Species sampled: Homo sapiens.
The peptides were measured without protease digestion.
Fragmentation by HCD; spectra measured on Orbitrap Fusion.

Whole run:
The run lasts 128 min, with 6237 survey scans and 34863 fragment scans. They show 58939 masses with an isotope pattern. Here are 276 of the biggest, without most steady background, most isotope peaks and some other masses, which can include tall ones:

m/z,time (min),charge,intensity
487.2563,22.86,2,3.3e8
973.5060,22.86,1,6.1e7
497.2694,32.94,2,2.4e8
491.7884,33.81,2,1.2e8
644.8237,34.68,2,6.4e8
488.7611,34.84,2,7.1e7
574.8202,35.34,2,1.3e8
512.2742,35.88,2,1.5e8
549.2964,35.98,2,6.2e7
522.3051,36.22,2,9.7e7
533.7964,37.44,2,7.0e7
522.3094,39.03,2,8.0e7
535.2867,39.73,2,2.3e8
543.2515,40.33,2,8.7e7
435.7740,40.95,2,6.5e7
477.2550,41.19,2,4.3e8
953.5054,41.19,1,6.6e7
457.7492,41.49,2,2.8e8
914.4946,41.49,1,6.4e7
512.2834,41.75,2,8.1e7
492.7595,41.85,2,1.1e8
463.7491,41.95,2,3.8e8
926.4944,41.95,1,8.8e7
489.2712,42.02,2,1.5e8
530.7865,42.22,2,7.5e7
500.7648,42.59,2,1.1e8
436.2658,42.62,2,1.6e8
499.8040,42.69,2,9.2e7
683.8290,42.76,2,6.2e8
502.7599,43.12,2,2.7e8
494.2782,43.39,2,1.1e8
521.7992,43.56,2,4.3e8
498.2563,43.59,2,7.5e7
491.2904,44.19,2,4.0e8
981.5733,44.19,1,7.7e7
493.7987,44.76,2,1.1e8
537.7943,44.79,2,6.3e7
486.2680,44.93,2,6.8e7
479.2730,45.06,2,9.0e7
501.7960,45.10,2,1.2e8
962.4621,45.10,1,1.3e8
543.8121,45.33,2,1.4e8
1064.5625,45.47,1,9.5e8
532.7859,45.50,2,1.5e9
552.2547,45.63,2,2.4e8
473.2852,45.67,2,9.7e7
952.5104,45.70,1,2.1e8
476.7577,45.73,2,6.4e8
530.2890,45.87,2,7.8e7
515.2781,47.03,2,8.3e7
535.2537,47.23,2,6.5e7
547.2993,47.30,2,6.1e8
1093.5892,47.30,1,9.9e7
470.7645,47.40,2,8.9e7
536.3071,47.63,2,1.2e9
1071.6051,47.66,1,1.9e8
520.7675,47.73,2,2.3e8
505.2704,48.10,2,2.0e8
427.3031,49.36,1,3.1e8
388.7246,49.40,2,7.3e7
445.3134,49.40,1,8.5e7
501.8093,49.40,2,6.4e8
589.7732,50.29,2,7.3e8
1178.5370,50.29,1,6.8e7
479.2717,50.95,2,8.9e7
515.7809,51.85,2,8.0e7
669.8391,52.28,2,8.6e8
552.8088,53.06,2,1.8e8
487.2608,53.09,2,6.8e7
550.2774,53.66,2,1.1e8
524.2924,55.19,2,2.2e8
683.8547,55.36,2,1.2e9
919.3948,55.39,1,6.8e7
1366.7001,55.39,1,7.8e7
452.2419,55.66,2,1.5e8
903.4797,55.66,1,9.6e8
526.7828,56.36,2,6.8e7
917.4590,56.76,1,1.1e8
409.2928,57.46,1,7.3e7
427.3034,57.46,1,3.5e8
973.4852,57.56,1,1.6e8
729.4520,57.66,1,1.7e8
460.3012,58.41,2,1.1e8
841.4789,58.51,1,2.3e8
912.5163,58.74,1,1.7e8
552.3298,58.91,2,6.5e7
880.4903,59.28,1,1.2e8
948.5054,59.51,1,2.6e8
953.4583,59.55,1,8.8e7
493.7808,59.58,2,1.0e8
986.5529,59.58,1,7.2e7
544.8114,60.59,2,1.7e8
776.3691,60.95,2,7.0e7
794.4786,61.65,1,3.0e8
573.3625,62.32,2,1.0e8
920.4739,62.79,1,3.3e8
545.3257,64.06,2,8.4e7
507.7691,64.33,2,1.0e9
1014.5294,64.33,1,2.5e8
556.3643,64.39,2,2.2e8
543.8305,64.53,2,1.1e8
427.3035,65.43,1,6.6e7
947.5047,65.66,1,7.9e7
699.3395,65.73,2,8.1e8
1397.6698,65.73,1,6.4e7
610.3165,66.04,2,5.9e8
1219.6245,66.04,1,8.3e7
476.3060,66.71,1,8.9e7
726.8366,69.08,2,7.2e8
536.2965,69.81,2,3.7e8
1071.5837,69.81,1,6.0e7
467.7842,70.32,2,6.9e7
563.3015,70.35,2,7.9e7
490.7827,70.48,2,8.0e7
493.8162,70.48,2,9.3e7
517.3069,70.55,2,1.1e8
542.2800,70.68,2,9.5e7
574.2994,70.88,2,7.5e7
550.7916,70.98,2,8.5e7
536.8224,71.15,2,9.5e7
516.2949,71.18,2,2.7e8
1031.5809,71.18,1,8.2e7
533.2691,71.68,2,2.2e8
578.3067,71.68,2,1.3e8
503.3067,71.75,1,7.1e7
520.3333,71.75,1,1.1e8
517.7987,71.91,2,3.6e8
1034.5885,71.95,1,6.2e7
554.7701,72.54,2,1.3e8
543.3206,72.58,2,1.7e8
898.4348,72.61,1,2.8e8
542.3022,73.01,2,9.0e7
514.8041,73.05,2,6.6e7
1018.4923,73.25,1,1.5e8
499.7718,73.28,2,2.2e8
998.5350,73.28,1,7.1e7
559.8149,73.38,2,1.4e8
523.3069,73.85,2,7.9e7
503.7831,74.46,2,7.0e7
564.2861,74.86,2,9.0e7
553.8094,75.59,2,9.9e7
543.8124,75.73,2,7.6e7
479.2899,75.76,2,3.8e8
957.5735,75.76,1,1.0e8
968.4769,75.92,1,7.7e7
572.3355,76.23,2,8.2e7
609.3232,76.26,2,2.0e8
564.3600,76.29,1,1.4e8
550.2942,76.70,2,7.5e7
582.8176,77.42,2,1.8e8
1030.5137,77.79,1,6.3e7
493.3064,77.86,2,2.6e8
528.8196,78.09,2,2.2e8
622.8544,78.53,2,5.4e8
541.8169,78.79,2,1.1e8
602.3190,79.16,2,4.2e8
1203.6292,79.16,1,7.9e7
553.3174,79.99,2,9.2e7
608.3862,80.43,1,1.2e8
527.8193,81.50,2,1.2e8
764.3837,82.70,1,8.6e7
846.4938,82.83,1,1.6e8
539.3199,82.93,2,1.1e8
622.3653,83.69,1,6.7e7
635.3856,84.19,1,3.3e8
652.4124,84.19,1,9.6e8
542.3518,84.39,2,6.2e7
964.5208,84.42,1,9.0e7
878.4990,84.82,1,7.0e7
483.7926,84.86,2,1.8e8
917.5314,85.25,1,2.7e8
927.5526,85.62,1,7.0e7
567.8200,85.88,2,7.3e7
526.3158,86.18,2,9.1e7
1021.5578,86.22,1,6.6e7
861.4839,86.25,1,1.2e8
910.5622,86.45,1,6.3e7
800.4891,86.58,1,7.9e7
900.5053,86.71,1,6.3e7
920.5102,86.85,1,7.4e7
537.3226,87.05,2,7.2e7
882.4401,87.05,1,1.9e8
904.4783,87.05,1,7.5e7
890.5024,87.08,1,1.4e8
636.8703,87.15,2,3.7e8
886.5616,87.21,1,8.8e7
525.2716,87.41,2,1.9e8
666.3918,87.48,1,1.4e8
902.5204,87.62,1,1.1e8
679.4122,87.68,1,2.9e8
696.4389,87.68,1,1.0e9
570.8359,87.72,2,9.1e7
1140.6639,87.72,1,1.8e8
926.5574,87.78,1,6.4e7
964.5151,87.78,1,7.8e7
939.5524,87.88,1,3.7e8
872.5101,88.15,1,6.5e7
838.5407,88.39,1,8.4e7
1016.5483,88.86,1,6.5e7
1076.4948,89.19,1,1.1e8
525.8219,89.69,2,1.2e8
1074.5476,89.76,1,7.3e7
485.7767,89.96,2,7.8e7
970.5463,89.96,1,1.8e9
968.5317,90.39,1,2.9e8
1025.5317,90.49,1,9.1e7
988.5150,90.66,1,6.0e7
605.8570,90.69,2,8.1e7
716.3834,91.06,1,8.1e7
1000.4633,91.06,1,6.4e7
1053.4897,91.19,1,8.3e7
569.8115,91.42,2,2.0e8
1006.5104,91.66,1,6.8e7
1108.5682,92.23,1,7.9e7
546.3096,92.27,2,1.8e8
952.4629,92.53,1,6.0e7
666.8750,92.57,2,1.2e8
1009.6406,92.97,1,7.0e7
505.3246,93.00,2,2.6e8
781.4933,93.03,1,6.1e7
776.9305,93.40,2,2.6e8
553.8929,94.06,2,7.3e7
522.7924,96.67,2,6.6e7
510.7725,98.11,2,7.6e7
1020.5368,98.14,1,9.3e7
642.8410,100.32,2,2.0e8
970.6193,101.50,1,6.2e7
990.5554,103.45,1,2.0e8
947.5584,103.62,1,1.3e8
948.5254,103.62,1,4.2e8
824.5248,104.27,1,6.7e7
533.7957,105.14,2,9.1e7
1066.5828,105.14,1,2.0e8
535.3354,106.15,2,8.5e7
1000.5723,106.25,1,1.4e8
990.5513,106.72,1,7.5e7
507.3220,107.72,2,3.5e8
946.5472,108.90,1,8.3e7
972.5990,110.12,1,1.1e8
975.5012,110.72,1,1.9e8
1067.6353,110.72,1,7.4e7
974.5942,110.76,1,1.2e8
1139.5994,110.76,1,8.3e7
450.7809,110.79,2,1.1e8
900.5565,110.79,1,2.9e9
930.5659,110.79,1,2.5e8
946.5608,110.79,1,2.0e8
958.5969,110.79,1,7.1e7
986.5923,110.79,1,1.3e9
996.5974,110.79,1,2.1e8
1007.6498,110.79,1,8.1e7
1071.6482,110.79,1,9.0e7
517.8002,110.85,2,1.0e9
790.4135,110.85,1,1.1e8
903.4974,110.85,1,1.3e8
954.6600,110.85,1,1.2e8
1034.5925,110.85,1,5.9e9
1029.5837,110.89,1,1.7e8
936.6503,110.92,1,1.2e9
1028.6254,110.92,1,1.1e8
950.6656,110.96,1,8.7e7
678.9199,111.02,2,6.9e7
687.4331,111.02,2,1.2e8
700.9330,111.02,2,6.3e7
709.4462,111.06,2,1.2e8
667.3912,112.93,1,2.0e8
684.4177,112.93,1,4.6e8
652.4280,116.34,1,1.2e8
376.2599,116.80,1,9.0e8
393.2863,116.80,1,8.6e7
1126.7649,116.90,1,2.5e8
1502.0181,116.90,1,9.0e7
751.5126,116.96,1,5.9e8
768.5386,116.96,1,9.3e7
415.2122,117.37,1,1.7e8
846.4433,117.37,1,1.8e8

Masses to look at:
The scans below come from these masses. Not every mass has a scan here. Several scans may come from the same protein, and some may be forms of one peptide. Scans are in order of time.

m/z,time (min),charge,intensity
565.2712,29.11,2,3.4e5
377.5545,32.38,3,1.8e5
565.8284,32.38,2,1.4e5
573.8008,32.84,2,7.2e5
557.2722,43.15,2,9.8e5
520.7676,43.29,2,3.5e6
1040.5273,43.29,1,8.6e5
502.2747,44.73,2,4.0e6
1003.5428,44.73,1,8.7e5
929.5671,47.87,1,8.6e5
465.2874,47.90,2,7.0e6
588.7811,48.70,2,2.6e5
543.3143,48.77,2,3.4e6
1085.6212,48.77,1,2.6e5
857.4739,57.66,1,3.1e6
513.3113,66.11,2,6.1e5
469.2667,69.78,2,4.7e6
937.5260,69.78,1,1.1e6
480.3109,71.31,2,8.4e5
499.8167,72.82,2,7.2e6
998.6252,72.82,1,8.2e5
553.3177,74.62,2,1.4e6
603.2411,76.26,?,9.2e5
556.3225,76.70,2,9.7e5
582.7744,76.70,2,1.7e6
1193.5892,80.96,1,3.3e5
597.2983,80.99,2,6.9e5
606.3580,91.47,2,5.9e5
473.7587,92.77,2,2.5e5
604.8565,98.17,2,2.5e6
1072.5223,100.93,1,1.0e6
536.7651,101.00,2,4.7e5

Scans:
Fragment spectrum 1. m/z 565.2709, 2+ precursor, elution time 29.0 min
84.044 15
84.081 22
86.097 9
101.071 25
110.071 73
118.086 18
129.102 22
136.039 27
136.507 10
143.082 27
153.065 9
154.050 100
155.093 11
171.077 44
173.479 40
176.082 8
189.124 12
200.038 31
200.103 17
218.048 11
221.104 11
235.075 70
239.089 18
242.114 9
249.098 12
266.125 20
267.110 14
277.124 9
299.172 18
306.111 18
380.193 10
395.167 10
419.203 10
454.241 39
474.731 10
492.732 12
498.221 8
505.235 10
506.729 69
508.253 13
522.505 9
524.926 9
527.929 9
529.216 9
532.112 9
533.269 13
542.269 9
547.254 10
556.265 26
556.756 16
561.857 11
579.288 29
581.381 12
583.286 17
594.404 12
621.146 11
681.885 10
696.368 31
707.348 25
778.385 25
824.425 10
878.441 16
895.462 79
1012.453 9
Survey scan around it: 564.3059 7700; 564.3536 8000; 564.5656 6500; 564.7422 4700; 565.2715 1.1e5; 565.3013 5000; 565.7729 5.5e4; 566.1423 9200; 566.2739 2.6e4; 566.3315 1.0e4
Candidate sequences: {"SM[+15.9949]AQLEHQAV": 0.99}
From: Pre-mRNA-splicing factor SPF27 (BCAS2, O75934)
Interpreted peaks: y8 = 895.462, immonium H = 110.071, b2 = 235.075, b9^2 = 506.729, b2-CH4SO = 171.077, y4 = 454.241, y6 = 696.368, prec-H2O^2 = 556.265, immonium Q = 101.071, y3-H2O = 299.172, y1 = 118.086, b3 = 306.111, y5 = 583.286, prec-NH3^2 = 556.756, y8-NH3 = 878.441, immonium E-H2O = 84.044, prec-CH4SO^2 = 533.269, internal QLEH = 508.253, y2 = 189.124, internal EHQ = 395.167, y7 = 824.425, b5 = 547.254, internal LEH = 380.193, b9 = 1012.453, immonium L/I = 86.097, b3-CH4SO = 242.114, b9-NH3^2 = 498.221

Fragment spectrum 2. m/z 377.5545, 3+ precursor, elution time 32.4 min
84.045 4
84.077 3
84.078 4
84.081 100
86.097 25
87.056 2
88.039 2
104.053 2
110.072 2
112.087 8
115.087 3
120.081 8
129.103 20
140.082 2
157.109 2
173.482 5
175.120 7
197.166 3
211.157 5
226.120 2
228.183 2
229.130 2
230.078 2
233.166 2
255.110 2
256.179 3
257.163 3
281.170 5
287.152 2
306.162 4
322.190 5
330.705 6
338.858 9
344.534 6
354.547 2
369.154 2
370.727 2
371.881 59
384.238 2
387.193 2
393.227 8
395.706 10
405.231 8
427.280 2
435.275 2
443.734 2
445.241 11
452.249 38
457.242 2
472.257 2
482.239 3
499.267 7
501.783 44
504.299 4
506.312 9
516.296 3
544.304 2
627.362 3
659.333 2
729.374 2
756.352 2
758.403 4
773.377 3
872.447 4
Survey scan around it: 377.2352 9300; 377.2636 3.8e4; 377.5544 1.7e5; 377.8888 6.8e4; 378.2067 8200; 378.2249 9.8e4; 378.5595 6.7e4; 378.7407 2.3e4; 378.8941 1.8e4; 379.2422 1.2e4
Candidate sequences: {"KLNDRVMRV": 0.99}
From: Transferrin receptor protein 1 (TFRC, P02786)
Interpreted peaks: immonium K-NH3 = 84.081, prec-NH3^3 = 371.881, y8^2 = 501.783, immonium L/I = 86.097, y7^2 = 445.241, immonium R-NH3 = 112.087, y3 = 405.231, y5^2 = 330.705, y5-NH3^2 = 322.190, y7-NH3 = 872.447, y4 = 504.299, y6-NH3 = 758.403, b5 = 627.362, y2-NH3 = 257.163, immonium N = 87.056, immonium M = 104.053, immonium D = 88.039
Looks chimeric with: RVQDKIFRA (3+, m/z 378.23): b2 = 256.179, b3 = 384.238, y3 = 393.227, b4 = 499.267, y4 = 506.312

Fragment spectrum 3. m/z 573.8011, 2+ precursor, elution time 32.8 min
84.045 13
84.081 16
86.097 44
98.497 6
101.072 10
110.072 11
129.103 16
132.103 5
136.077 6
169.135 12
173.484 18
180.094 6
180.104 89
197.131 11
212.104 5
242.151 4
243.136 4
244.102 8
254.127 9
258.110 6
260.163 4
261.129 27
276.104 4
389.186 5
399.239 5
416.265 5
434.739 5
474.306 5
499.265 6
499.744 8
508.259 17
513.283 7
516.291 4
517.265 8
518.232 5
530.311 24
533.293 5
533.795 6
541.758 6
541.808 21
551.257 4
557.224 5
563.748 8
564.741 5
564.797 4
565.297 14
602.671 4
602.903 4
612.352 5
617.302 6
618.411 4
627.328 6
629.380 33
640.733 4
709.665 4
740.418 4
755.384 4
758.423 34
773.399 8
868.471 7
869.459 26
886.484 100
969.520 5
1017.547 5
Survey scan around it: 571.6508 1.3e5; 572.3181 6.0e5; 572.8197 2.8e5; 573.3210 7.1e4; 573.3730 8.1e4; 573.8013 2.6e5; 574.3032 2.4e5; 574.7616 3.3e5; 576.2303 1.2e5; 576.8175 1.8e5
Candidate sequences: {"LM[+15.9949]QEVNRQL": 0.99}
From: Coiled-coil domain-containing protein 85B (CCDC85B, Q15834)
Interpreted peaks: y7 = 886.484, immonium L/I = 86.097, y6 = 758.423, y5 = 629.380, b2 = 261.129, y7-NH3 = 869.459, y4 = 530.311, prec-CH4SO^2 = 541.808, b8^2 = 508.259, prec-NH3^2 = 565.297, immonium E-H2O = 84.045, b2-CH4SO = 197.131, immonium Q = 101.072, y8^2 = 517.265, b8-NH3^2 = 499.744, y4-NH3 = 513.283, y7-H2O = 868.471, b5 = 617.302, internal QE = 258.110, internal EVNR = 499.265, b3 = 389.186, y7-H2O^2 = 434.739, y8-CH4SO = 969.520, b4 = 518.232, y5-NH3 = 612.352, y3-NH3 = 399.239, y1 = 132.103, y3 = 416.265, prec-H2O^2 = 564.797, y2 = 260.163, y2-NH3 = 243.136, internal M[+15.9949]Q = 276.104, y2-H2O = 242.151, y6-H2O = 740.418

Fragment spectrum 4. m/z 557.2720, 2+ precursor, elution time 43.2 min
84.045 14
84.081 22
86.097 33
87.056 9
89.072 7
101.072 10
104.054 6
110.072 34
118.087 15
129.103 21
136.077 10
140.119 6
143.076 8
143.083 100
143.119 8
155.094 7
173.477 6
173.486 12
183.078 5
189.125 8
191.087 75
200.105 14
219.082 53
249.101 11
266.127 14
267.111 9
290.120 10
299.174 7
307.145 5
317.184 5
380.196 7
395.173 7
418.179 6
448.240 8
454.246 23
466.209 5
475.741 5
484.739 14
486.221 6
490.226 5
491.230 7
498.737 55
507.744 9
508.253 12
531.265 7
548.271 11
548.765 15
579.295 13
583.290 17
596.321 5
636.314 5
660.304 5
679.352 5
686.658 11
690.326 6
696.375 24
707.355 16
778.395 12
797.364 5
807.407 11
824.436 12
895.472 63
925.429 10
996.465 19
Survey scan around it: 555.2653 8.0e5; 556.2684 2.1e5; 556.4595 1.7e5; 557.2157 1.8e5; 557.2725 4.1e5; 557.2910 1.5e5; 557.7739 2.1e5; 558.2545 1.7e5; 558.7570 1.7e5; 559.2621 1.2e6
Relative to scan 1, the neutral mass is about 16.00 Da lighter. The peaks in common include that scan's y1, y2, y4, y5, y6, y7 and y8. Shifted by that mass, divided by the ion's charge: scan 1's b2 to 219.082, b3 to 290.120, b5 to 531.265, b9 to 996.465, b9^2 to 498.737.
Candidate sequences: {"SMAQLEHQAV": 0.99}
From: Pre-mRNA-splicing factor SPF27 (BCAS2, O75934)
Interpreted peaks: a2 = 191.087, y8 = 895.472, b9^2 = 498.737, b2 = 219.082, immonium H = 110.072, immonium L/I = 86.097, y6 = 696.375, y4 = 454.246, b9 = 996.465, y5 = 583.290, prec-NH3^2 = 548.765, y1 = 118.087, immonium E-H2O = 84.045, internal HQ = 266.127, internal AQ = 200.105, internal QLEH = 508.253, y7 = 824.436, internal EH-H2O = 249.101, y7-NH3 = 807.407, prec-H2O^2 = 548.271, b8 = 925.429, b3 = 290.120, immonium Q = 101.072, internal EH = 267.111, y8^2 = 448.240, y2 = 189.125, internal LEH = 380.196, b5 = 531.265, internal EHQ = 395.173, y3-H2O = 299.174, immonium M = 104.054, b4 = 418.179, b6 = 660.304, internal EHQA = 466.209, b9-NH3^2 = 490.226, b7 = 797.364, y6-NH3 = 679.352, y3 = 317.184

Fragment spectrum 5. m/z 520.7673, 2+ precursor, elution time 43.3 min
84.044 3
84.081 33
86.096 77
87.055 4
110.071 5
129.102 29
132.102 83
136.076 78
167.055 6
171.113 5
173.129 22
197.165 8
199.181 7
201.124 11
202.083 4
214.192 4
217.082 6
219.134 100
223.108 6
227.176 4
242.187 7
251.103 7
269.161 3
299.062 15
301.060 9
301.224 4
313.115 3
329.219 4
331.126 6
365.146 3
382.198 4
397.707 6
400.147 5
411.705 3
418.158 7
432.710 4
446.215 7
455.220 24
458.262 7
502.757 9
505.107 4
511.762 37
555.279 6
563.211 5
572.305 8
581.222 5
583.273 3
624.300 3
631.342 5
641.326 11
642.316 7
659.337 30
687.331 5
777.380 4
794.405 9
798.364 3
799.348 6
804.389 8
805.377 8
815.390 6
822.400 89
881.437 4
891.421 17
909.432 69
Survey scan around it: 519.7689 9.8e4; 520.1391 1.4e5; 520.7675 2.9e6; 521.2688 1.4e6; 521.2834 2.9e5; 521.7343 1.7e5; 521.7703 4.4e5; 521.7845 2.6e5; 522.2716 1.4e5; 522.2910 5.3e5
Candidate sequences: {"KISENSYSL": 0.99}
From: LIM domain and actin-binding protein 1 (LIMA1, Q9UHB6)
Interpreted peaks: y2 = 219.134, b7 = 822.400, y1 = 132.102, immonium Y = 136.076, immonium L/I = 86.096, b8 = 909.432, prec-H2O^2 = 511.762, immonium K-NH3 = 84.081, b6 = 659.337, b8^2 = 455.220, b8-H2O = 891.421, b6-H2O = 641.326, y2-H2O = 201.124, a7 = 794.405, b7-NH3 = 805.377, b7-H2O = 804.389, b5 = 572.305, b4 = 458.262, internal SENS = 418.158, b8-H2O^2 = 446.215, b2 = 242.187, b6-NH3 = 642.316, internal SY = 251.103, internal SE = 217.082, b5-NH3 = 555.279, internal SY-CO = 223.108, y7 = 799.348, internal SEN = 331.126, a6 = 631.342, y3 = 382.198, immonium N = 87.055, a2 = 214.192, b3 = 329.219, a3 = 301.224, a8 = 881.437, internal NS = 202.083, b7^2 = 411.705, internal SEN-H2O = 313.115, y5 = 583.273, internal NSY = 365.146, immonium E-H2O = 84.044

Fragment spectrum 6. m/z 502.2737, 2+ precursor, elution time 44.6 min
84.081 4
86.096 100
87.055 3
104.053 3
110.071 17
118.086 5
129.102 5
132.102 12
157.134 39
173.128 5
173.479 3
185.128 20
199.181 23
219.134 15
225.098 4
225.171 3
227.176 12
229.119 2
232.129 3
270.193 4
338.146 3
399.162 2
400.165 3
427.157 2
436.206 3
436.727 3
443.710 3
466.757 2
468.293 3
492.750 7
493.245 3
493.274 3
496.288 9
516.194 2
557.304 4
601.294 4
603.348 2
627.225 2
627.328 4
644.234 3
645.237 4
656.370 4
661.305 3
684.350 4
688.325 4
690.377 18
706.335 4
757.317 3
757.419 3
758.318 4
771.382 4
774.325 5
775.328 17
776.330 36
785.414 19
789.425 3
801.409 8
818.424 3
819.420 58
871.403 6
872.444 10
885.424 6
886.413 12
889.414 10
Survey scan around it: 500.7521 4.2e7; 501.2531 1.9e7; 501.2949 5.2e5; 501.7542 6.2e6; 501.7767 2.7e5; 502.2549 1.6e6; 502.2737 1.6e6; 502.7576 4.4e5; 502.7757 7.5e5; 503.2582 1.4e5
Candidate sequences: {"ALESRVESI": 0.99}
From: Prefoldin subunit 4 (PFDN4, Q9NQP4)
Interpreted peaks: immonium L/I = 86.096, y7 = 819.420, a2 = 157.134, b2 = 185.128, b7 = 785.414, y6 = 690.377, y2 = 219.134, y1 = 132.102, b8 = 872.444, y7-H2O = 801.409, b5 = 557.304, b6 = 656.370, prec-H2O^2 = 493.274, b8^2 = 436.727, a7 = 757.419, internal VE = 229.119, y5 = 603.348, y8^2 = 466.757
Looks chimeric with: RLPEMGSNV (2+, m/z 501.76): y1 = 118.086, y2 = 232.129, b2 = 270.193, b4 = 496.288, b5 = 627.328, b6 = 684.350, b7 = 771.382, b8 = 885.424

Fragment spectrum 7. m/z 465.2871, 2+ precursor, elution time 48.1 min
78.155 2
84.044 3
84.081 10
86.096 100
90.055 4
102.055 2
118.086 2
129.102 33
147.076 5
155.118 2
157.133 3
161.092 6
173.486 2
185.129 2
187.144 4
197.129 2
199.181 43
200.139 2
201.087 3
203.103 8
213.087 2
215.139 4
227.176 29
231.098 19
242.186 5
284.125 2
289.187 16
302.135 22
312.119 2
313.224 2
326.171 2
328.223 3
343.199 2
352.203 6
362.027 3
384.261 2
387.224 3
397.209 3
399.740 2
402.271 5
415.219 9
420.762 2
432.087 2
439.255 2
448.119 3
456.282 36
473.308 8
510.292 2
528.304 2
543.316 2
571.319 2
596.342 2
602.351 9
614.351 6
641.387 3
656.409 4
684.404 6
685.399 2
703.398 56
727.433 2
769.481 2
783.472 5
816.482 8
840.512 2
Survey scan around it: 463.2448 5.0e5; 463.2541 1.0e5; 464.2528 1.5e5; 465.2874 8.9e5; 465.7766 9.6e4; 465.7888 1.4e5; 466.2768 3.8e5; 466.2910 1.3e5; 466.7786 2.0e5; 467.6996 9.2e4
Candidate sequences: {"ILTEAIKAA": 0.99}
From: Ribonucleases P/MRP protein subunit POP1 (POP1, Q99575)
Interpreted peaks: immonium L/I = 86.096, y7 = 703.398, a2 = 199.181, prec-H2O^2 = 456.282, b2 = 227.176, internal TEA = 302.135, internal TE = 231.098, y3 = 289.187, immonium K-NH3 = 84.081, y6 = 602.351, internal LTEA = 415.219, y5 = 473.308, y8 = 816.482, internal TE-CO = 203.103, y7^2 = 352.203, y2 = 161.092, internal IK = 242.186, y4 = 402.271, internal LT-CO = 187.144, internal LT = 215.139, y1 = 90.055, internal AI-CO = 157.133, b3 = 328.223, internal EA = 201.087, b6 = 641.387, immonium E-H2O = 84.044, b8^2 = 420.762, y4-H2O = 384.261, b7 = 769.481, b5-H2O = 510.292, b5 = 528.304, internal KA = 200.139, y7-H2O^2 = 343.199, internal AIK = 313.224, internal TEA-H2O = 284.125, b8 = 840.512, internal LT-H2O = 197.129, immonium E = 102.055, y8-H2O^2 = 399.740, b4-H2O = 439.255, internal TE-H2O = 213.087, internal AI = 185.129

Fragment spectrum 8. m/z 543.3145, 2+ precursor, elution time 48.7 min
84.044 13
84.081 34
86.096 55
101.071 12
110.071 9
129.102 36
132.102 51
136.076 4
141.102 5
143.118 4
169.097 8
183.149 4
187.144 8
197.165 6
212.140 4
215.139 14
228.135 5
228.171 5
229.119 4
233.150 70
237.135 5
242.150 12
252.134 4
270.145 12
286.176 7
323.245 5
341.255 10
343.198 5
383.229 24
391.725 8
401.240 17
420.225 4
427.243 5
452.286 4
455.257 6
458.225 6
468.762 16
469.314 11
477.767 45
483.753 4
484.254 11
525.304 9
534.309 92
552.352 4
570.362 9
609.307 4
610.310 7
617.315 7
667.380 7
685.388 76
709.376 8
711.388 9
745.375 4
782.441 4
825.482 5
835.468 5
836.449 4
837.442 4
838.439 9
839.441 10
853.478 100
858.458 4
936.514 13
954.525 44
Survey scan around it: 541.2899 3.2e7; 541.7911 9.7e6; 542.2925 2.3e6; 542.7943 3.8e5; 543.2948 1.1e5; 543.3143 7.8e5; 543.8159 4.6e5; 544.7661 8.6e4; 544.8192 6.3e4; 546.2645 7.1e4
Candidate sequences: {"KVLQTDPATL": 0.99}
From: COMM domain-containing protein 2 (COMMD2, Q86X83)
Interpreted peaks: b8 = 853.478, prec-H2O^2 = 534.309, b6 = 685.388, y2 = 233.150, immonium L/I = 86.096, y1 = 132.102, b9^2 = 477.767, b9 = 954.525, immonium K-NH3 = 84.081, y4-H2O = 383.229, y4 = 401.240, b9-H2O^2 = 468.762, y2-H2O = 215.139, b9-H2O = 936.514, immonium Q-NH3 = 84.044, immonium Q = 101.071, internal LQ = 242.150, internal PAT = 270.145, b4 = 469.314, b3 = 341.255, b5 = 570.362, b7^2 = 391.725, internal PA = 169.097, y6 = 617.315, y3-H2O = 286.176, b6-H2O = 667.380, internal LQTD = 458.225, b6^2 = 343.198, b8-H2O = 835.468, b2 = 228.171, a8 = 825.482, b3-H2O = 323.245, internal PA-CO = 141.102, b8^2 = 427.243, internal PAT-H2O = 252.134, b7 = 782.441, y8 = 858.458, b4-NH3 = 452.286, b5-H2O = 552.352, y7 = 745.375, b8-NH3 = 836.449

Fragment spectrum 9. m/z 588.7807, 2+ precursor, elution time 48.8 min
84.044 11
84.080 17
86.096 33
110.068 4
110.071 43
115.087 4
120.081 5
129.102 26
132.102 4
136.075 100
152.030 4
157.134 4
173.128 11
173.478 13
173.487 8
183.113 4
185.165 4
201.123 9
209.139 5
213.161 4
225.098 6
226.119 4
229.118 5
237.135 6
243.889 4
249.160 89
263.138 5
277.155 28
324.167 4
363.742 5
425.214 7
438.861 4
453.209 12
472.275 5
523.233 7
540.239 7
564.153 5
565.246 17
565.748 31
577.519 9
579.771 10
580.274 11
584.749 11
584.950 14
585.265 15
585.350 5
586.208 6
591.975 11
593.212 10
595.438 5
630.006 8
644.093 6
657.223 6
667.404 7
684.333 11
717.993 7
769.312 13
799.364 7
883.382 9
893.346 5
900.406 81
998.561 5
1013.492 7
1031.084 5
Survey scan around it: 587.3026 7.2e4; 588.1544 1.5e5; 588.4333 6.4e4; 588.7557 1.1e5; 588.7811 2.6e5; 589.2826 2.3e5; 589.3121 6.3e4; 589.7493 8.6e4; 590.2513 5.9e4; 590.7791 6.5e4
Candidate sequences: {"YITDVHSNDL": 0.99}
From: Ubiquitin carboxyl-terminal hydrolase 33 (USP33, Q8TEY7)
Interpreted peaks: immonium Y = 136.075, a2 = 249.160, y8 = 900.406, immonium H = 110.071, immonium L/I = 86.096, b2 = 277.155, y5 = 585.265, internal TDVH = 453.209, y6 = 684.333, prec-NH3^2 = 580.274, prec-H2O^2 = 579.771, y8-NH3 = 883.382, y7 = 799.364, b9^2 = 523.233, y9 = 1013.492, internal HS = 225.098, internal VH = 237.135, internal VH-CO = 209.139, y2-H2O = 229.118, internal VHS = 324.167, y1 = 132.102

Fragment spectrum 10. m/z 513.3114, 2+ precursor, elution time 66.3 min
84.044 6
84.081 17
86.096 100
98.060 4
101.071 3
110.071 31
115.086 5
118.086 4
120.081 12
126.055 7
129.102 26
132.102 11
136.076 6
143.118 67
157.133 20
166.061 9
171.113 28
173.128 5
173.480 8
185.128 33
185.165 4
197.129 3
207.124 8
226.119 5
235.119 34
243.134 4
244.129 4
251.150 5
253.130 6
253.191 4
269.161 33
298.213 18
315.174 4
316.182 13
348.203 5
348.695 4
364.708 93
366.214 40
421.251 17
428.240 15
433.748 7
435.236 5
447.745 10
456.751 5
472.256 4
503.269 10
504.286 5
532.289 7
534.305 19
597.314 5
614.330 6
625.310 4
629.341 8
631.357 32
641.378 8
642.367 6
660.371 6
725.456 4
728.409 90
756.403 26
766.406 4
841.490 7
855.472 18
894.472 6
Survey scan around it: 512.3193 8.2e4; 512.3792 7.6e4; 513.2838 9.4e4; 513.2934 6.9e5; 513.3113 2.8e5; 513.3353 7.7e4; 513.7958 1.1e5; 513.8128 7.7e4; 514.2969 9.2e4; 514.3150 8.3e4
Candidate sequences: {"ALLPPPYRV": 0.99}
From: OTU domain-containing protein 7B (OTUD7B, Q6GQQ9)
Interpreted peaks: immonium L/I = 86.096, y6^2 = 364.708, y6 = 728.409, b2 = 185.128, y5 = 631.357, a2 = 157.133, y4 = 534.305, b3 = 298.213, y7^2 = 421.251, y5^2 = 316.182, y7 = 841.490, y5-NH3 = 614.330, immonium Y = 136.076, y1 = 118.086

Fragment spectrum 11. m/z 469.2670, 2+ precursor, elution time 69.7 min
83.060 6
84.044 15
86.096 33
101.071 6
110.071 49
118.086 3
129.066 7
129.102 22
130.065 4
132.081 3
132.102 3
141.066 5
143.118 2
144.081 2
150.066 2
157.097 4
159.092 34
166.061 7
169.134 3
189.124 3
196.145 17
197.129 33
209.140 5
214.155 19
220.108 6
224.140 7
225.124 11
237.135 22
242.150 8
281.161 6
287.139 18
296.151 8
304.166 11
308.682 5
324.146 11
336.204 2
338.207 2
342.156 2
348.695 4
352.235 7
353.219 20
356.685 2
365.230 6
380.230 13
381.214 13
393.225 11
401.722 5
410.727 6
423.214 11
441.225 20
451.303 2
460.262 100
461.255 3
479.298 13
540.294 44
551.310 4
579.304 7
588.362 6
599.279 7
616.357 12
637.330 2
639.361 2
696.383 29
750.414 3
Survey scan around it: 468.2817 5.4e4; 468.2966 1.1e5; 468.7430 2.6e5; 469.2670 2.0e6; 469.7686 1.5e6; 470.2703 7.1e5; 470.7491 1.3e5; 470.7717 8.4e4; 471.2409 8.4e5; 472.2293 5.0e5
Candidate sequences: {"QLGVVHWV": 0.99}
From: Chemerin-like receptor 2 (CMKLR2, P46091)
Interpreted peaks: prec-H2O^2 = 460.262, immonium H = 110.071, y4 = 540.294, immonium W = 159.092, immonium L/I = 86.096, y6 = 696.383, internal GV-CO = 129.102, internal VH = 237.135, y3 = 441.225, a2 = 214.155, immonium Q-NH3 = 84.044, b4-H2O = 380.230, b4-NH3 = 381.214, b5-H2O = 479.298, b6-H2O = 616.357, y2 = 304.166, b2-NH3 = 225.124, internal GVVH = 393.225, internal HW = 324.146, y3-H2O = 423.214, b2 = 242.150, internal HW-CO = 296.151, b2-H2O = 224.140, b3-H2O = 281.161, b7^2 = 410.727, a1 = 101.071, internal VH-CO = 209.140, b6-H2O^2 = 308.682, b7-H2O^2 = 401.722, internal GV = 157.097, y6^2 = 348.695, y1 = 118.086, internal VVH = 336.204, y5 = 639.361

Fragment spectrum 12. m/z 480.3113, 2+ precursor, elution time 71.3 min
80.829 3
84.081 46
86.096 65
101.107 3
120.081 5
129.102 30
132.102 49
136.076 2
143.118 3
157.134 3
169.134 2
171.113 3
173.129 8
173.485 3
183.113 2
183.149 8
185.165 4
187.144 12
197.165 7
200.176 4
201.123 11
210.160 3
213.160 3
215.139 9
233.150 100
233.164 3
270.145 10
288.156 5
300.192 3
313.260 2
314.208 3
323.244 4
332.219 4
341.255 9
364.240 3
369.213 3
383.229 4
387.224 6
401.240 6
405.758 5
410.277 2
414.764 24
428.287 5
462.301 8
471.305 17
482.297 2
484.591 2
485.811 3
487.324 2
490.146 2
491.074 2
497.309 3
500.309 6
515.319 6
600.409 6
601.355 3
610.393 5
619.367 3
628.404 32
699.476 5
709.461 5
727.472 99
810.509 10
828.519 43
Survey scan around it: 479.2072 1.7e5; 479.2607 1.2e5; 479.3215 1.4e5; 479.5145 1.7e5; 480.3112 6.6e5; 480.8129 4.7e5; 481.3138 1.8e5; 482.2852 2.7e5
Candidate sequences: {"KVLSSLVTL": 0.99}
From: Rho guanine nucleotide exchange factor 7 (ARHGEF7, Q14155)
Interpreted peaks: y2 = 233.150, b7 = 727.472, immonium L/I = 86.096, y1 = 132.102, immonium K-NH3 = 84.081, b8 = 828.519, b6 = 628.404, b8^2 = 414.764, prec-H2O^2 = 471.305, internal LS = 201.123, b8-H2O = 810.509, internal LSS-H2O = 270.145, y2-H2O = 215.139, b3 = 341.255, internal LS-CO = 173.129, internal VLSS = 387.224, a6 = 600.409, b5 = 515.319, internal LSSL = 401.240, b7-H2O = 709.461, internal LSS = 288.156, b6-H2O = 610.393, a7 = 699.476, b4 = 428.287, b8-H2O^2 = 405.758, internal VL-CO = 185.165, b3-H2O = 323.244, y3 = 332.219, a2 = 200.176, y6 = 619.367, b7^2 = 364.240, internal VL = 213.160, b5-H2O = 497.309, y6-H2O = 601.355, y3-H2O = 314.208, internal VLS = 300.192, a1 = 101.107, b2-H2O = 210.160, a3 = 313.260, a5 = 487.324, internal LS-H2O = 183.113, b4-H2O = 410.277

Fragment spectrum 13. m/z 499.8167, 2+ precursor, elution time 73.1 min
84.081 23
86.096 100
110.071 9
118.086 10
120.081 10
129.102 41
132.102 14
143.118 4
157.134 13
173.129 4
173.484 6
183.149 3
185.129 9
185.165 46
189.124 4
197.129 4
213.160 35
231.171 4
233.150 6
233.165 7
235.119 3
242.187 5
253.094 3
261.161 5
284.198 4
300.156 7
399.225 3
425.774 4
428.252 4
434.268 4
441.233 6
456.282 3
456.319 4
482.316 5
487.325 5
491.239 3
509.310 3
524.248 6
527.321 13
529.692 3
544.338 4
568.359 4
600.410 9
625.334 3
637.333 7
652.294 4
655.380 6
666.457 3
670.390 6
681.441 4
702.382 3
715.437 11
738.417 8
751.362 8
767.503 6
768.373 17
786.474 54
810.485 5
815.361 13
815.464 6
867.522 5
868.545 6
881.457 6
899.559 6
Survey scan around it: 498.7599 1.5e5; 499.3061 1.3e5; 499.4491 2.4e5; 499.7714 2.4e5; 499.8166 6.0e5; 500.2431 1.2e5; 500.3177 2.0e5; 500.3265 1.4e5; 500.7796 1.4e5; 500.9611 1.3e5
Candidate sequences: {"VLADLKVQL": 0.98}
From: Prefoldin subunit 4 (PFDN4, Q9NQP4)
Interpreted peaks: immonium L/I = 86.096, y7 = 786.474, a2 = 185.165, b2 = 213.160, immonium K-NH3 = 84.081, y1 = 132.102, internal LA-CO = 157.134, y6 = 715.437, internal LA = 185.129, y5 = 600.410, internal LAD = 300.156, y8 = 899.559, y4 = 487.325, b3 = 284.198, internal ADLK = 428.252, b8^2 = 434.268, internal DLKV = 456.282, b4 = 399.225
Looks chimeric with: KLLTPITTL (2+, m/z 500.33): y2 = 233.150, b2 = 242.187, b4 = 456.319, y5 = 544.338, b6 = 666.457, b7 = 767.503

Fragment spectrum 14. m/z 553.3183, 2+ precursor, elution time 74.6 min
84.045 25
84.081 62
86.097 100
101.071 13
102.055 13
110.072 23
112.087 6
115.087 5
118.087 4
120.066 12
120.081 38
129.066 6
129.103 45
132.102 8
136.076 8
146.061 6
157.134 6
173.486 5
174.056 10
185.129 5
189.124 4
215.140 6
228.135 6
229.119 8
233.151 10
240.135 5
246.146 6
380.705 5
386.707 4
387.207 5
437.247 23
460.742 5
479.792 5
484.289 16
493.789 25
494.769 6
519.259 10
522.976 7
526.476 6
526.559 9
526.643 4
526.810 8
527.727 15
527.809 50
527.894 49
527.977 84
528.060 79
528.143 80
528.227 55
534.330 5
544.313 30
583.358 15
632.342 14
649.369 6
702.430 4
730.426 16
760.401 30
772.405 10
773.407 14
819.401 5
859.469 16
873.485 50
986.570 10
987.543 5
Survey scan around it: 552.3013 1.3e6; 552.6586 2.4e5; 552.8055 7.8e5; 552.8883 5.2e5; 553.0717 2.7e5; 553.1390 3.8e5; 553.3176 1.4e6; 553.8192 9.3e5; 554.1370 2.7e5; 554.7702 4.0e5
Candidate sequences: {"KQFDIQLLT": 0.99}
From: Glutamate--cysteine ligase regulatory subunit (GCLM, P48507)
Interpreted peaks: immonium L/I = 86.097, immonium K-NH3 = 84.081, b7 = 873.485, immonium F = 120.081, prec-H2O^2 = 544.313, b6 = 760.401, b8^2 = 493.789, immonium Q-NH3 = 84.045, b7^2 = 437.247, b5 = 632.342, immonium Q = 101.071, y1-H2O = 102.055, y1 = 120.066, y2 = 233.151, b4 = 519.259, b8 = 986.570, y2-H2O = 215.140, b3-NH3 = 387.207, b2-NH3 = 240.135, b6^2 = 380.705

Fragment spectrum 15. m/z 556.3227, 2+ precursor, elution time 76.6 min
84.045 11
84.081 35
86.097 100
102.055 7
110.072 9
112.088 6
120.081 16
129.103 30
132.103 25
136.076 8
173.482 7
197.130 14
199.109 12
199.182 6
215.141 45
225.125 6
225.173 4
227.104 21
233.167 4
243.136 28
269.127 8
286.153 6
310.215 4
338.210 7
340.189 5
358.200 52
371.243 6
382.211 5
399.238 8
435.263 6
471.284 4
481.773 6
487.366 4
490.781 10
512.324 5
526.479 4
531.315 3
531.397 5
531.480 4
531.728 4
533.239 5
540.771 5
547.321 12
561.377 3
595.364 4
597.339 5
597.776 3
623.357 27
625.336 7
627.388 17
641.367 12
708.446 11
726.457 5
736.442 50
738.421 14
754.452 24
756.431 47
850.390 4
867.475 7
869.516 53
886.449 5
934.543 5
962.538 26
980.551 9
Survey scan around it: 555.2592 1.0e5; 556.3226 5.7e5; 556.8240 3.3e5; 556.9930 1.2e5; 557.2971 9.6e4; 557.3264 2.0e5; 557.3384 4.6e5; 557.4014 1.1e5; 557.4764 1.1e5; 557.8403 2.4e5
Candidate sequences: {"ELIERIPEL": 0.99}
From: Transferrin receptor protein 1 (TFRC, P02786)
Interpreted peaks: immonium L/I = 86.097, y7 = 869.516, y3 = 358.200, b6-H2O = 736.442, y6 = 756.431, a2 = 215.141, b2 = 243.136, b5-H2O = 623.357, b8-H2O = 962.538, y1 = 132.103, b6 = 754.452, internal PE = 227.104, y5 = 627.388, y6-H2O = 738.421, internal PE-CO = 199.109, b5 = 641.367, prec-H2O^2 = 547.321, immonium E-H2O = 84.045, b8^2 = 490.781, b8 = 980.551, internal IER = 399.238, a1 = 102.055, b3-H2O = 338.210, b8-H2O^2 = 481.773, b2-H2O = 225.125, y7^2 = 435.263, internal ER = 286.153, immonium R-NH3 = 112.088, a6 = 726.457, y3-H2O = 340.189, internal LIER = 512.324, y4 = 471.284

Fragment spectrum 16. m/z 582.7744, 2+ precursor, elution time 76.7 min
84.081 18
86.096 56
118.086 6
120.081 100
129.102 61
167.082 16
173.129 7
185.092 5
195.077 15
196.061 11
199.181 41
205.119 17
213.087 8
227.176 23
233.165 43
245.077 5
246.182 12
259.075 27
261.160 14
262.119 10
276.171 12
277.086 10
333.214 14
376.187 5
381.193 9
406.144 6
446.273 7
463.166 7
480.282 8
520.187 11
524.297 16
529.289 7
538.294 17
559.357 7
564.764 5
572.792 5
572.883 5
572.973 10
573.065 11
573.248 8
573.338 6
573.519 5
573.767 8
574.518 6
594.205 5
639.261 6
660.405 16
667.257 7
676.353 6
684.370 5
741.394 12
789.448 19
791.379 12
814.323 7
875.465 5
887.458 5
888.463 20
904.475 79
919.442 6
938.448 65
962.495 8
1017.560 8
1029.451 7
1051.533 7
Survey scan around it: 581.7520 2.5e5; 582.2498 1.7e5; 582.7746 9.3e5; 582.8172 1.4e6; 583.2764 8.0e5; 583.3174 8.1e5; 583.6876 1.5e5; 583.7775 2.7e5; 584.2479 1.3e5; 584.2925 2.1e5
Candidate sequences: {"EM[+15.9949]FGGFFKSV": 0.99}
From: Sorting nexin-5 (SNX5, Q9Y5X3)
Interpreted peaks: immonium F = 120.081, b2-H2O = 259.075, y8 = 888.463, immonium K-NH3 = 84.081, y2 = 205.119, y3 = 333.214, y7 = 741.394, b5-H2O = 520.187, internal FGG = 262.119, b2 = 277.086, prec-H2O^2 = 573.767, y4 = 480.282, b2-CH4SO = 213.087, b4-H2O = 463.166, b7-H2O = 814.323, b9-H2O = 1029.451, b6-H2O = 667.257, y1 = 118.086, b3-H2O = 406.144, y6 = 684.370
Looks chimeric with: FLDETLRSLA (2+, m/z 582.82): b2 = 261.160, b3 = 376.187, y4 = 446.273, y5 = 559.357, y6 = 660.405, y7 = 789.448, b7 = 875.465, y8 = 904.475, b8 = 962.495, y9 = 1017.560

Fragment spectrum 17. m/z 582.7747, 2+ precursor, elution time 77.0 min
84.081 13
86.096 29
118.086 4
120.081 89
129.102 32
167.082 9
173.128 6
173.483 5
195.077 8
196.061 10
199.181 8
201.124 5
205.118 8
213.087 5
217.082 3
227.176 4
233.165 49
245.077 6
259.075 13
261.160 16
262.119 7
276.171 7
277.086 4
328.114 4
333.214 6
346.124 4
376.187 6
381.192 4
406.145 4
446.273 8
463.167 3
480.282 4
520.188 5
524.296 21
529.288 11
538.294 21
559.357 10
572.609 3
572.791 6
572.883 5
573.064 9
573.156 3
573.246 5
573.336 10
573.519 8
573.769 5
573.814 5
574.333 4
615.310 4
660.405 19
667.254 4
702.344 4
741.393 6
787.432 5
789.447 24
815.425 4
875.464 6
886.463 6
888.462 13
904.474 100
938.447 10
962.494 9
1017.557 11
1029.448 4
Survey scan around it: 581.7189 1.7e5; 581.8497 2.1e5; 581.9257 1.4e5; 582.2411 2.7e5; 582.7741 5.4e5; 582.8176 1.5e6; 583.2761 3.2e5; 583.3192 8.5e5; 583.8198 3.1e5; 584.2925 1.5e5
The same precursor as scan 16 and at about the same time. Recurring here: that scan's b2, y1, y2, y3, y4, y7 and y8.
Candidate sequences: {"EM[+15.9949]FGGFFKSV": 0.99}
From: Sorting nexin-5 (SNX5, Q9Y5X3)
Interpreted peaks: immonium F = 120.081, immonium K-NH3 = 84.081, b2-H2O = 259.075, y8 = 888.462, y2 = 205.118, internal FGG = 262.119, y3 = 333.214, y7 = 741.393, b5-H2O = 520.188, prec-H2O^2 = 573.769, b2-CH4SO = 213.087, b2 = 277.086, b9-H2O = 1029.448, y1 = 118.086, b3-H2O = 406.145, b6-H2O = 667.254, y4 = 480.282, b4-H2O = 463.167
Looks chimeric with: FLDETLRSLA (2+, m/z 582.82): b2 = 261.160, b3 = 376.187, y4 = 446.273, y5 = 559.357, y6 = 660.405, y7 = 789.447, b7 = 875.464, y8 = 904.474, b8 = 962.494, y9 = 1017.557

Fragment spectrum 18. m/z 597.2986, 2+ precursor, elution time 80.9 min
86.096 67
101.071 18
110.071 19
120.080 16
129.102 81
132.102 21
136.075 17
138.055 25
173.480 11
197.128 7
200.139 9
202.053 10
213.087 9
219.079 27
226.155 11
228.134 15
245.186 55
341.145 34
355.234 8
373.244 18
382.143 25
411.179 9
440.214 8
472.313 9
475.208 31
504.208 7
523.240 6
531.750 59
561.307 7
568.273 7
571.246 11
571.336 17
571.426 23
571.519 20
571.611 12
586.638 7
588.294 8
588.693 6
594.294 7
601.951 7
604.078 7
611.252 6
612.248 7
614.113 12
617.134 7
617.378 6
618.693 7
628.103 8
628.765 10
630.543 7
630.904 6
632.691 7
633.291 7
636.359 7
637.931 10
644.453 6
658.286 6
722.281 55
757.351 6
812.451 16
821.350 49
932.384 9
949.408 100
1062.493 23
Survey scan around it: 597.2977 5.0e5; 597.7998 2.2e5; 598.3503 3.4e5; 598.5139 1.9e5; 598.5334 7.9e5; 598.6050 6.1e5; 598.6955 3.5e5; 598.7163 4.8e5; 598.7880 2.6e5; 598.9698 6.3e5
Candidate sequences: {"AM[+15.9949]YPDQVQLL": 0.99}
From: F-box only protein 21 (FBXO21, O94952)
Interpreted peaks: b8 = 949.408, immonium L/I = 86.096, b6 = 722.281, y2 = 245.186, b7 = 821.350, internal PDQ = 341.145, b2 = 219.079, b3 = 382.143, b9 = 1062.493, y1 = 132.102, y3 = 373.244, immonium Q = 101.071, immonium Y = 136.075, y7 = 812.451, internal QV = 228.134, y4 = 472.313, internal PD = 213.087, b8-NH3 = 932.384, internal QV-CO = 200.139, prec-H2O^2 = 588.294, internal PDQV = 440.214, y3-H2O = 355.234, internal PDQVQ = 568.273, internal YPDQ = 504.208, b7-CH4SO = 757.351, b6-CH4SO = 658.286

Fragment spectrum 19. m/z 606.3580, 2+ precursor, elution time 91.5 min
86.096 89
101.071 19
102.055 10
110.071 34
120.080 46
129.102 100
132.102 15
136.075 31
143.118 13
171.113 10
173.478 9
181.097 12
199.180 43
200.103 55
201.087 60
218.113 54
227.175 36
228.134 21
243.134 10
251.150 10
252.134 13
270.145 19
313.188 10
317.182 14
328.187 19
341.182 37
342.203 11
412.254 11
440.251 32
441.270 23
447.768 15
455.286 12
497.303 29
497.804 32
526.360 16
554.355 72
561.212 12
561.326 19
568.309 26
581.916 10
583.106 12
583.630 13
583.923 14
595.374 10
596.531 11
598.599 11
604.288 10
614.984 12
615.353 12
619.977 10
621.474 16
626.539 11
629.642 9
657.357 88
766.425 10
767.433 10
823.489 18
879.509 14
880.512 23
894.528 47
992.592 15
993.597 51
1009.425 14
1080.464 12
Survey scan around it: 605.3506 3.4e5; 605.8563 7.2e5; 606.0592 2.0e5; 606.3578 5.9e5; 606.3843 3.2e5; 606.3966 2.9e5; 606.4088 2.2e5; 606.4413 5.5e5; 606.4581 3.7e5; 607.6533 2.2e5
Candidate sequences: no reliable match
Several fragments fit a peptide of similar m/z: LLLDVPTAAVQA (2+, m/z 605.86): y2 = 218.113, b2 = 227.175, y3 = 317.182, b4 = 455.286, b5 = 554.355, y7 = 657.357, b8 = 823.489, b9 = 894.528, b10 = 993.597

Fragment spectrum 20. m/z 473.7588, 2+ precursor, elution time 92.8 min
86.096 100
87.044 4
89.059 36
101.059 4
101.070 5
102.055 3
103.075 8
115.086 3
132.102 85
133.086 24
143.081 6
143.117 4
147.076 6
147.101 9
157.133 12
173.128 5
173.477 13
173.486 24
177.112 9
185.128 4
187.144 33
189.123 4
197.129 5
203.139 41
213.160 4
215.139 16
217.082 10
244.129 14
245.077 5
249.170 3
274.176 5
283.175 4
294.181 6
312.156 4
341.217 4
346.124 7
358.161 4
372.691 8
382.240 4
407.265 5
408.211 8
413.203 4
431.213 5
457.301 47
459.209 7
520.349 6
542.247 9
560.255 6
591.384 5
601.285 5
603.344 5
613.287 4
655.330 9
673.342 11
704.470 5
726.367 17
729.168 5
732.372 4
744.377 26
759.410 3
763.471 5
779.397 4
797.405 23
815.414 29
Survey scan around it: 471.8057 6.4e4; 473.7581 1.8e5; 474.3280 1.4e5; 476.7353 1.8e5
Candidate sequences: {"TLTDELAAL": 0.99}
From: Estradiol 17-beta-dehydrogenase 11 (HSD17B11, Q8NBQ5)
Interpreted peaks: immonium L/I = 86.096, y1 = 132.102, y2 = 203.139, a2 = 187.144, b8 = 815.414, b7 = 744.377, b8-H2O = 797.405, b7-H2O = 726.367, b2 = 215.139, b6 = 673.342, internal TD = 217.082, b5-H2O = 542.247, b6-H2O = 655.330, internal LTDE = 459.209, internal TDE = 346.124, internal AA = 143.081, b5 = 560.255, b4 = 431.213, internal DE = 245.077, y3 = 274.176, b2-H2O = 197.129, internal DEL = 358.161, y2-H2O = 185.128, b4-H2O = 413.203, y7 = 732.372, immonium E = 102.055, internal AA-CO = 115.086

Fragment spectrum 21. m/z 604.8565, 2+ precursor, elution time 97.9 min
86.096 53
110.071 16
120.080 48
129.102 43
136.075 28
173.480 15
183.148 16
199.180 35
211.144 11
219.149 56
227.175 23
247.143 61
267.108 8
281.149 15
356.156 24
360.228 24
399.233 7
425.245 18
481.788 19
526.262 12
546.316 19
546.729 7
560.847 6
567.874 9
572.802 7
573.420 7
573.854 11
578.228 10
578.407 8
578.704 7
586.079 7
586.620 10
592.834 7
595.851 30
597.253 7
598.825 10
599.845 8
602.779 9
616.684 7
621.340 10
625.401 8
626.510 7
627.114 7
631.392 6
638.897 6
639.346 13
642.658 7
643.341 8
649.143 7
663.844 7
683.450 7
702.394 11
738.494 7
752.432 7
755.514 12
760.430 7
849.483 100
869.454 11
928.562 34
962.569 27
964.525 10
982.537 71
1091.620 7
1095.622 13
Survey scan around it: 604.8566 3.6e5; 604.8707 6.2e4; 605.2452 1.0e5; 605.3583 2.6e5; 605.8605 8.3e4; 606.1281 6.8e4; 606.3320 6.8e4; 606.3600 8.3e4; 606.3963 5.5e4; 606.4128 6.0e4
Candidate sequences: {"FVLPLLGLHEA": 0.99}
From: Transmembrane protein 33 (TMEM33, P57088)
Interpreted peaks: y8 = 849.483, b2 = 247.143, a2 = 219.149, immonium L/I = 86.096, immonium F = 120.080, internal LL-CO = 199.180, prec-H2O^2 = 595.851, y9 = 962.569, b3 = 360.228, y3 = 356.156, internal LL = 227.175, y9^2 = 481.788, y8^2 = 425.245, immonium H = 110.071, internal LP-CO = 183.148, y6 = 639.346, y5 = 526.262, internal LP = 211.144, y6-H2O = 621.340, internal HE = 267.108, y7 = 752.432, b6 = 683.450, internal PLLGLH = 631.392

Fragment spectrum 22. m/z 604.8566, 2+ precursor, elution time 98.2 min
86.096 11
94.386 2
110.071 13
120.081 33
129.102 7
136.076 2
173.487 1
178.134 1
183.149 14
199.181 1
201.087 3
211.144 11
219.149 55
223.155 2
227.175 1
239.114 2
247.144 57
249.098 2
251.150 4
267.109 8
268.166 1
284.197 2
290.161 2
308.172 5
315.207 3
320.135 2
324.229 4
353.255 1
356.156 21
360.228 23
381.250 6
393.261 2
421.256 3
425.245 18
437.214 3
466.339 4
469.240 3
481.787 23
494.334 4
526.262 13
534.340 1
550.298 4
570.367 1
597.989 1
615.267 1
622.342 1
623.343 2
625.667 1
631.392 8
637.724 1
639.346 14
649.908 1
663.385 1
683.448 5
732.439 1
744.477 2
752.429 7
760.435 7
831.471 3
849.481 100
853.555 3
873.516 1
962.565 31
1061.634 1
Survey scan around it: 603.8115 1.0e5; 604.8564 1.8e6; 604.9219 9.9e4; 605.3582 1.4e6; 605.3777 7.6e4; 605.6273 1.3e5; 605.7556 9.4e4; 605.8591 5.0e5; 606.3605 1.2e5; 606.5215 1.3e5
The same precursor as scan 21 and at about the same time. Shared peaks include that scan's y3, y5, y6, y7, y8, y8^2, y9 and y9^2.
Candidate sequences: {"FVLPLLGLHEA": 0.99}
From: Transmembrane protein 33 (TMEM33, P57088)
Interpreted peaks: y8 = 849.481, b2 = 247.144, a2 = 219.149, immonium F = 120.081, y9 = 962.565, b3 = 360.228, y9^2 = 481.787, y3 = 356.156, y8^2 = 425.245, internal LP-CO = 183.149, y6 = 639.346, immonium H = 110.071, y5 = 526.262, internal LP = 211.144, immonium L/I = 86.096, internal PLLGLH = 631.392, internal HE = 267.109, y7 = 752.429, internal PLLG = 381.250, internal GLH = 308.172, b6 = 683.448, internal LPL = 324.229, internal PLLGL = 494.334, internal LH = 251.150, internal LGLH = 421.256, y2-H2O = 201.087, internal GLHE = 437.214, y8-H2O = 831.471, b8 = 853.555, y4 = 469.240, internal HE-CO = 239.114, internal HE-H2O = 249.098, internal LLG = 284.197, internal LH-CO = 223.155, internal LL = 227.175, b5 = 570.367, y10 = 1061.634, internal LL-CO = 199.181

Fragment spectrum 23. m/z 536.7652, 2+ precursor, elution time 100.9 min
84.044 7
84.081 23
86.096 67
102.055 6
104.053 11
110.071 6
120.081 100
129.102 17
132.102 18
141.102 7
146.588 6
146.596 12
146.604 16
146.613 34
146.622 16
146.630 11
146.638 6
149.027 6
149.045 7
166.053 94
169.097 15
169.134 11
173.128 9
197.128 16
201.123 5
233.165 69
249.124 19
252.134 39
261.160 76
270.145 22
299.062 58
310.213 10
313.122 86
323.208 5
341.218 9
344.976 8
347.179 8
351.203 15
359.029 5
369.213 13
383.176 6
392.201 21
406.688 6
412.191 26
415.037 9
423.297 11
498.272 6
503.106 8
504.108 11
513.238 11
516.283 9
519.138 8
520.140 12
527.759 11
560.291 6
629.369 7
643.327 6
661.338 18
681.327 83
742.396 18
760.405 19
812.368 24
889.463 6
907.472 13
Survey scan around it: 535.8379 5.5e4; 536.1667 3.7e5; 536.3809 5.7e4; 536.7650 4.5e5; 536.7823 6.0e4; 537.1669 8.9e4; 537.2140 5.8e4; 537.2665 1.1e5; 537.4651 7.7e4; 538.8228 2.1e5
Candidate sequences: {"FLMPATVFM[+15.9949]": 0.99}
From: Transmembrane protein 33 (TMEM33, P57088)
Interpreted peaks: immonium F = 120.081, y1 = 166.053, y2 = 313.122, y6 = 681.327, b2 = 261.160, a2 = 233.165, immonium L/I = 86.096, internal PAT-H2O = 252.134, y3 = 412.191, y7 = 812.368, internal PAT = 270.145, b3 = 392.201, y2-CH4SO = 249.124, b7 = 760.405, b6 = 661.338, b7-H2O = 742.396, internal PA = 169.097, b8 = 907.472, internal PATV = 369.213, prec-H2O^2 = 527.759, immonium M = 104.053, y4 = 513.238, internal PATVF = 516.283, internal TV-CO = 173.128, internal PA-CO = 141.102, b6-H2O = 643.327, b8-H2O = 889.463, b5 = 560.291, y1-CH4SO = 102.055, internal TV = 201.123

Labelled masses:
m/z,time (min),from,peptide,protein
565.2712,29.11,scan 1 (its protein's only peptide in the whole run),SM[+15.9949]AQLEHQAV,BCAS2 (rests on one peptide)
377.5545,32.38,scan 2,KLNDRVMRV,TFRC
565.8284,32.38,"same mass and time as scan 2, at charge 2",KLNDRVMRV,TFRC
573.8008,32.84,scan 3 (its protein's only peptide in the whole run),LM[+15.9949]QEVNRQL,CCDC85B (rests on one peptide)
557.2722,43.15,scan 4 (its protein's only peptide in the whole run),SMAQLEHQAV,BCAS2 (rests on one peptide)
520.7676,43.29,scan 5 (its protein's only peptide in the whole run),KISENSYSL,LIMA1 (rests on one peptide)
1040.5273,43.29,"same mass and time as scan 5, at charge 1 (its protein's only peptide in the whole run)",KISENSYSL,LIMA1 (rests on one peptide)
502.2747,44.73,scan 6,ALESRVESI,PFDN4
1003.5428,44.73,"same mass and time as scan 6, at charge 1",ALESRVESI,PFDN4
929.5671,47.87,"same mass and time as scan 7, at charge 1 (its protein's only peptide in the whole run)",ILTEAIKAA,POP1 (rests on one peptide)
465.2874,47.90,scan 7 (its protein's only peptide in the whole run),ILTEAIKAA,POP1 (rests on one peptide)
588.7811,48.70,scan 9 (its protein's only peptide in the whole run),YITDVHSNDL,USP33 (rests on one peptide)
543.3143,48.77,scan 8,KVLQTDPATL,COMMD2
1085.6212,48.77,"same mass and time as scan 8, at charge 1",KVLQTDPATL,COMMD2
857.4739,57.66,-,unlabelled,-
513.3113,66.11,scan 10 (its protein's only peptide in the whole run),ALLPPPYRV,OTUD7B (rests on one peptide)
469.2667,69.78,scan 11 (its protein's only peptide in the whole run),QLGVVHWV,CMKLR2 (rests on one peptide)
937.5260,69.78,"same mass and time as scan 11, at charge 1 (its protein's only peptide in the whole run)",QLGVVHWV,CMKLR2 (rests on one peptide)
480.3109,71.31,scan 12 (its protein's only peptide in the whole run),KVLSSLVTL,ARHGEF7 (rests on one peptide)
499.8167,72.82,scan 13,VLADLKVQL,PFDN4
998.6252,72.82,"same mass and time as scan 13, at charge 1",VLADLKVQL,PFDN4
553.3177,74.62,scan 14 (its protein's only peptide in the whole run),KQFDIQLLT,GCLM (rests on one peptide)
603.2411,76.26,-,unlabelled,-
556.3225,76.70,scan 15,ELIERIPEL,TFRC
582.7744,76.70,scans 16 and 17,EM[+15.9949]FGGFFKSV,SNX5
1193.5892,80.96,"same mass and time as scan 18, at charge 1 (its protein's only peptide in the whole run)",AM[+15.9949]YPDQVQLL,FBXO21 (rests on one peptide)
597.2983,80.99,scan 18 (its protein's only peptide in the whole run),AM[+15.9949]YPDQVQLL,FBXO21 (rests on one peptide)
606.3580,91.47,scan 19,unlabelled,-
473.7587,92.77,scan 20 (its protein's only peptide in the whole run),TLTDELAAL,HSD17B11 (rests on one peptide)
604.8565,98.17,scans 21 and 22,FVLPLLGLHEA,TMEM33
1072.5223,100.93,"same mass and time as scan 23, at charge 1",FLMPATVFM[+15.9949],TMEM33
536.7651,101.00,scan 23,FLMPATVFM[+15.9949],TMEM33

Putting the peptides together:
- Scans 2 and 15: 2 peptides of Transferrin receptor protein 1 (TFRC, P02786). These scans cover residues 575-583 and 673-681 of its 760 residues.
- Scans 6 and 13: 2 peptides of Prefoldin subunit 4 (PFDN4, Q9NQP4). These scans cover residues 100-108 and 111-119 of its 134 residues.
- Scans 21, 22 and 23: 2 peptides of Transmembrane protein 33 (TMEM33, P57088). These scans cover residues 41-51 and 166-174 of its 247 residues.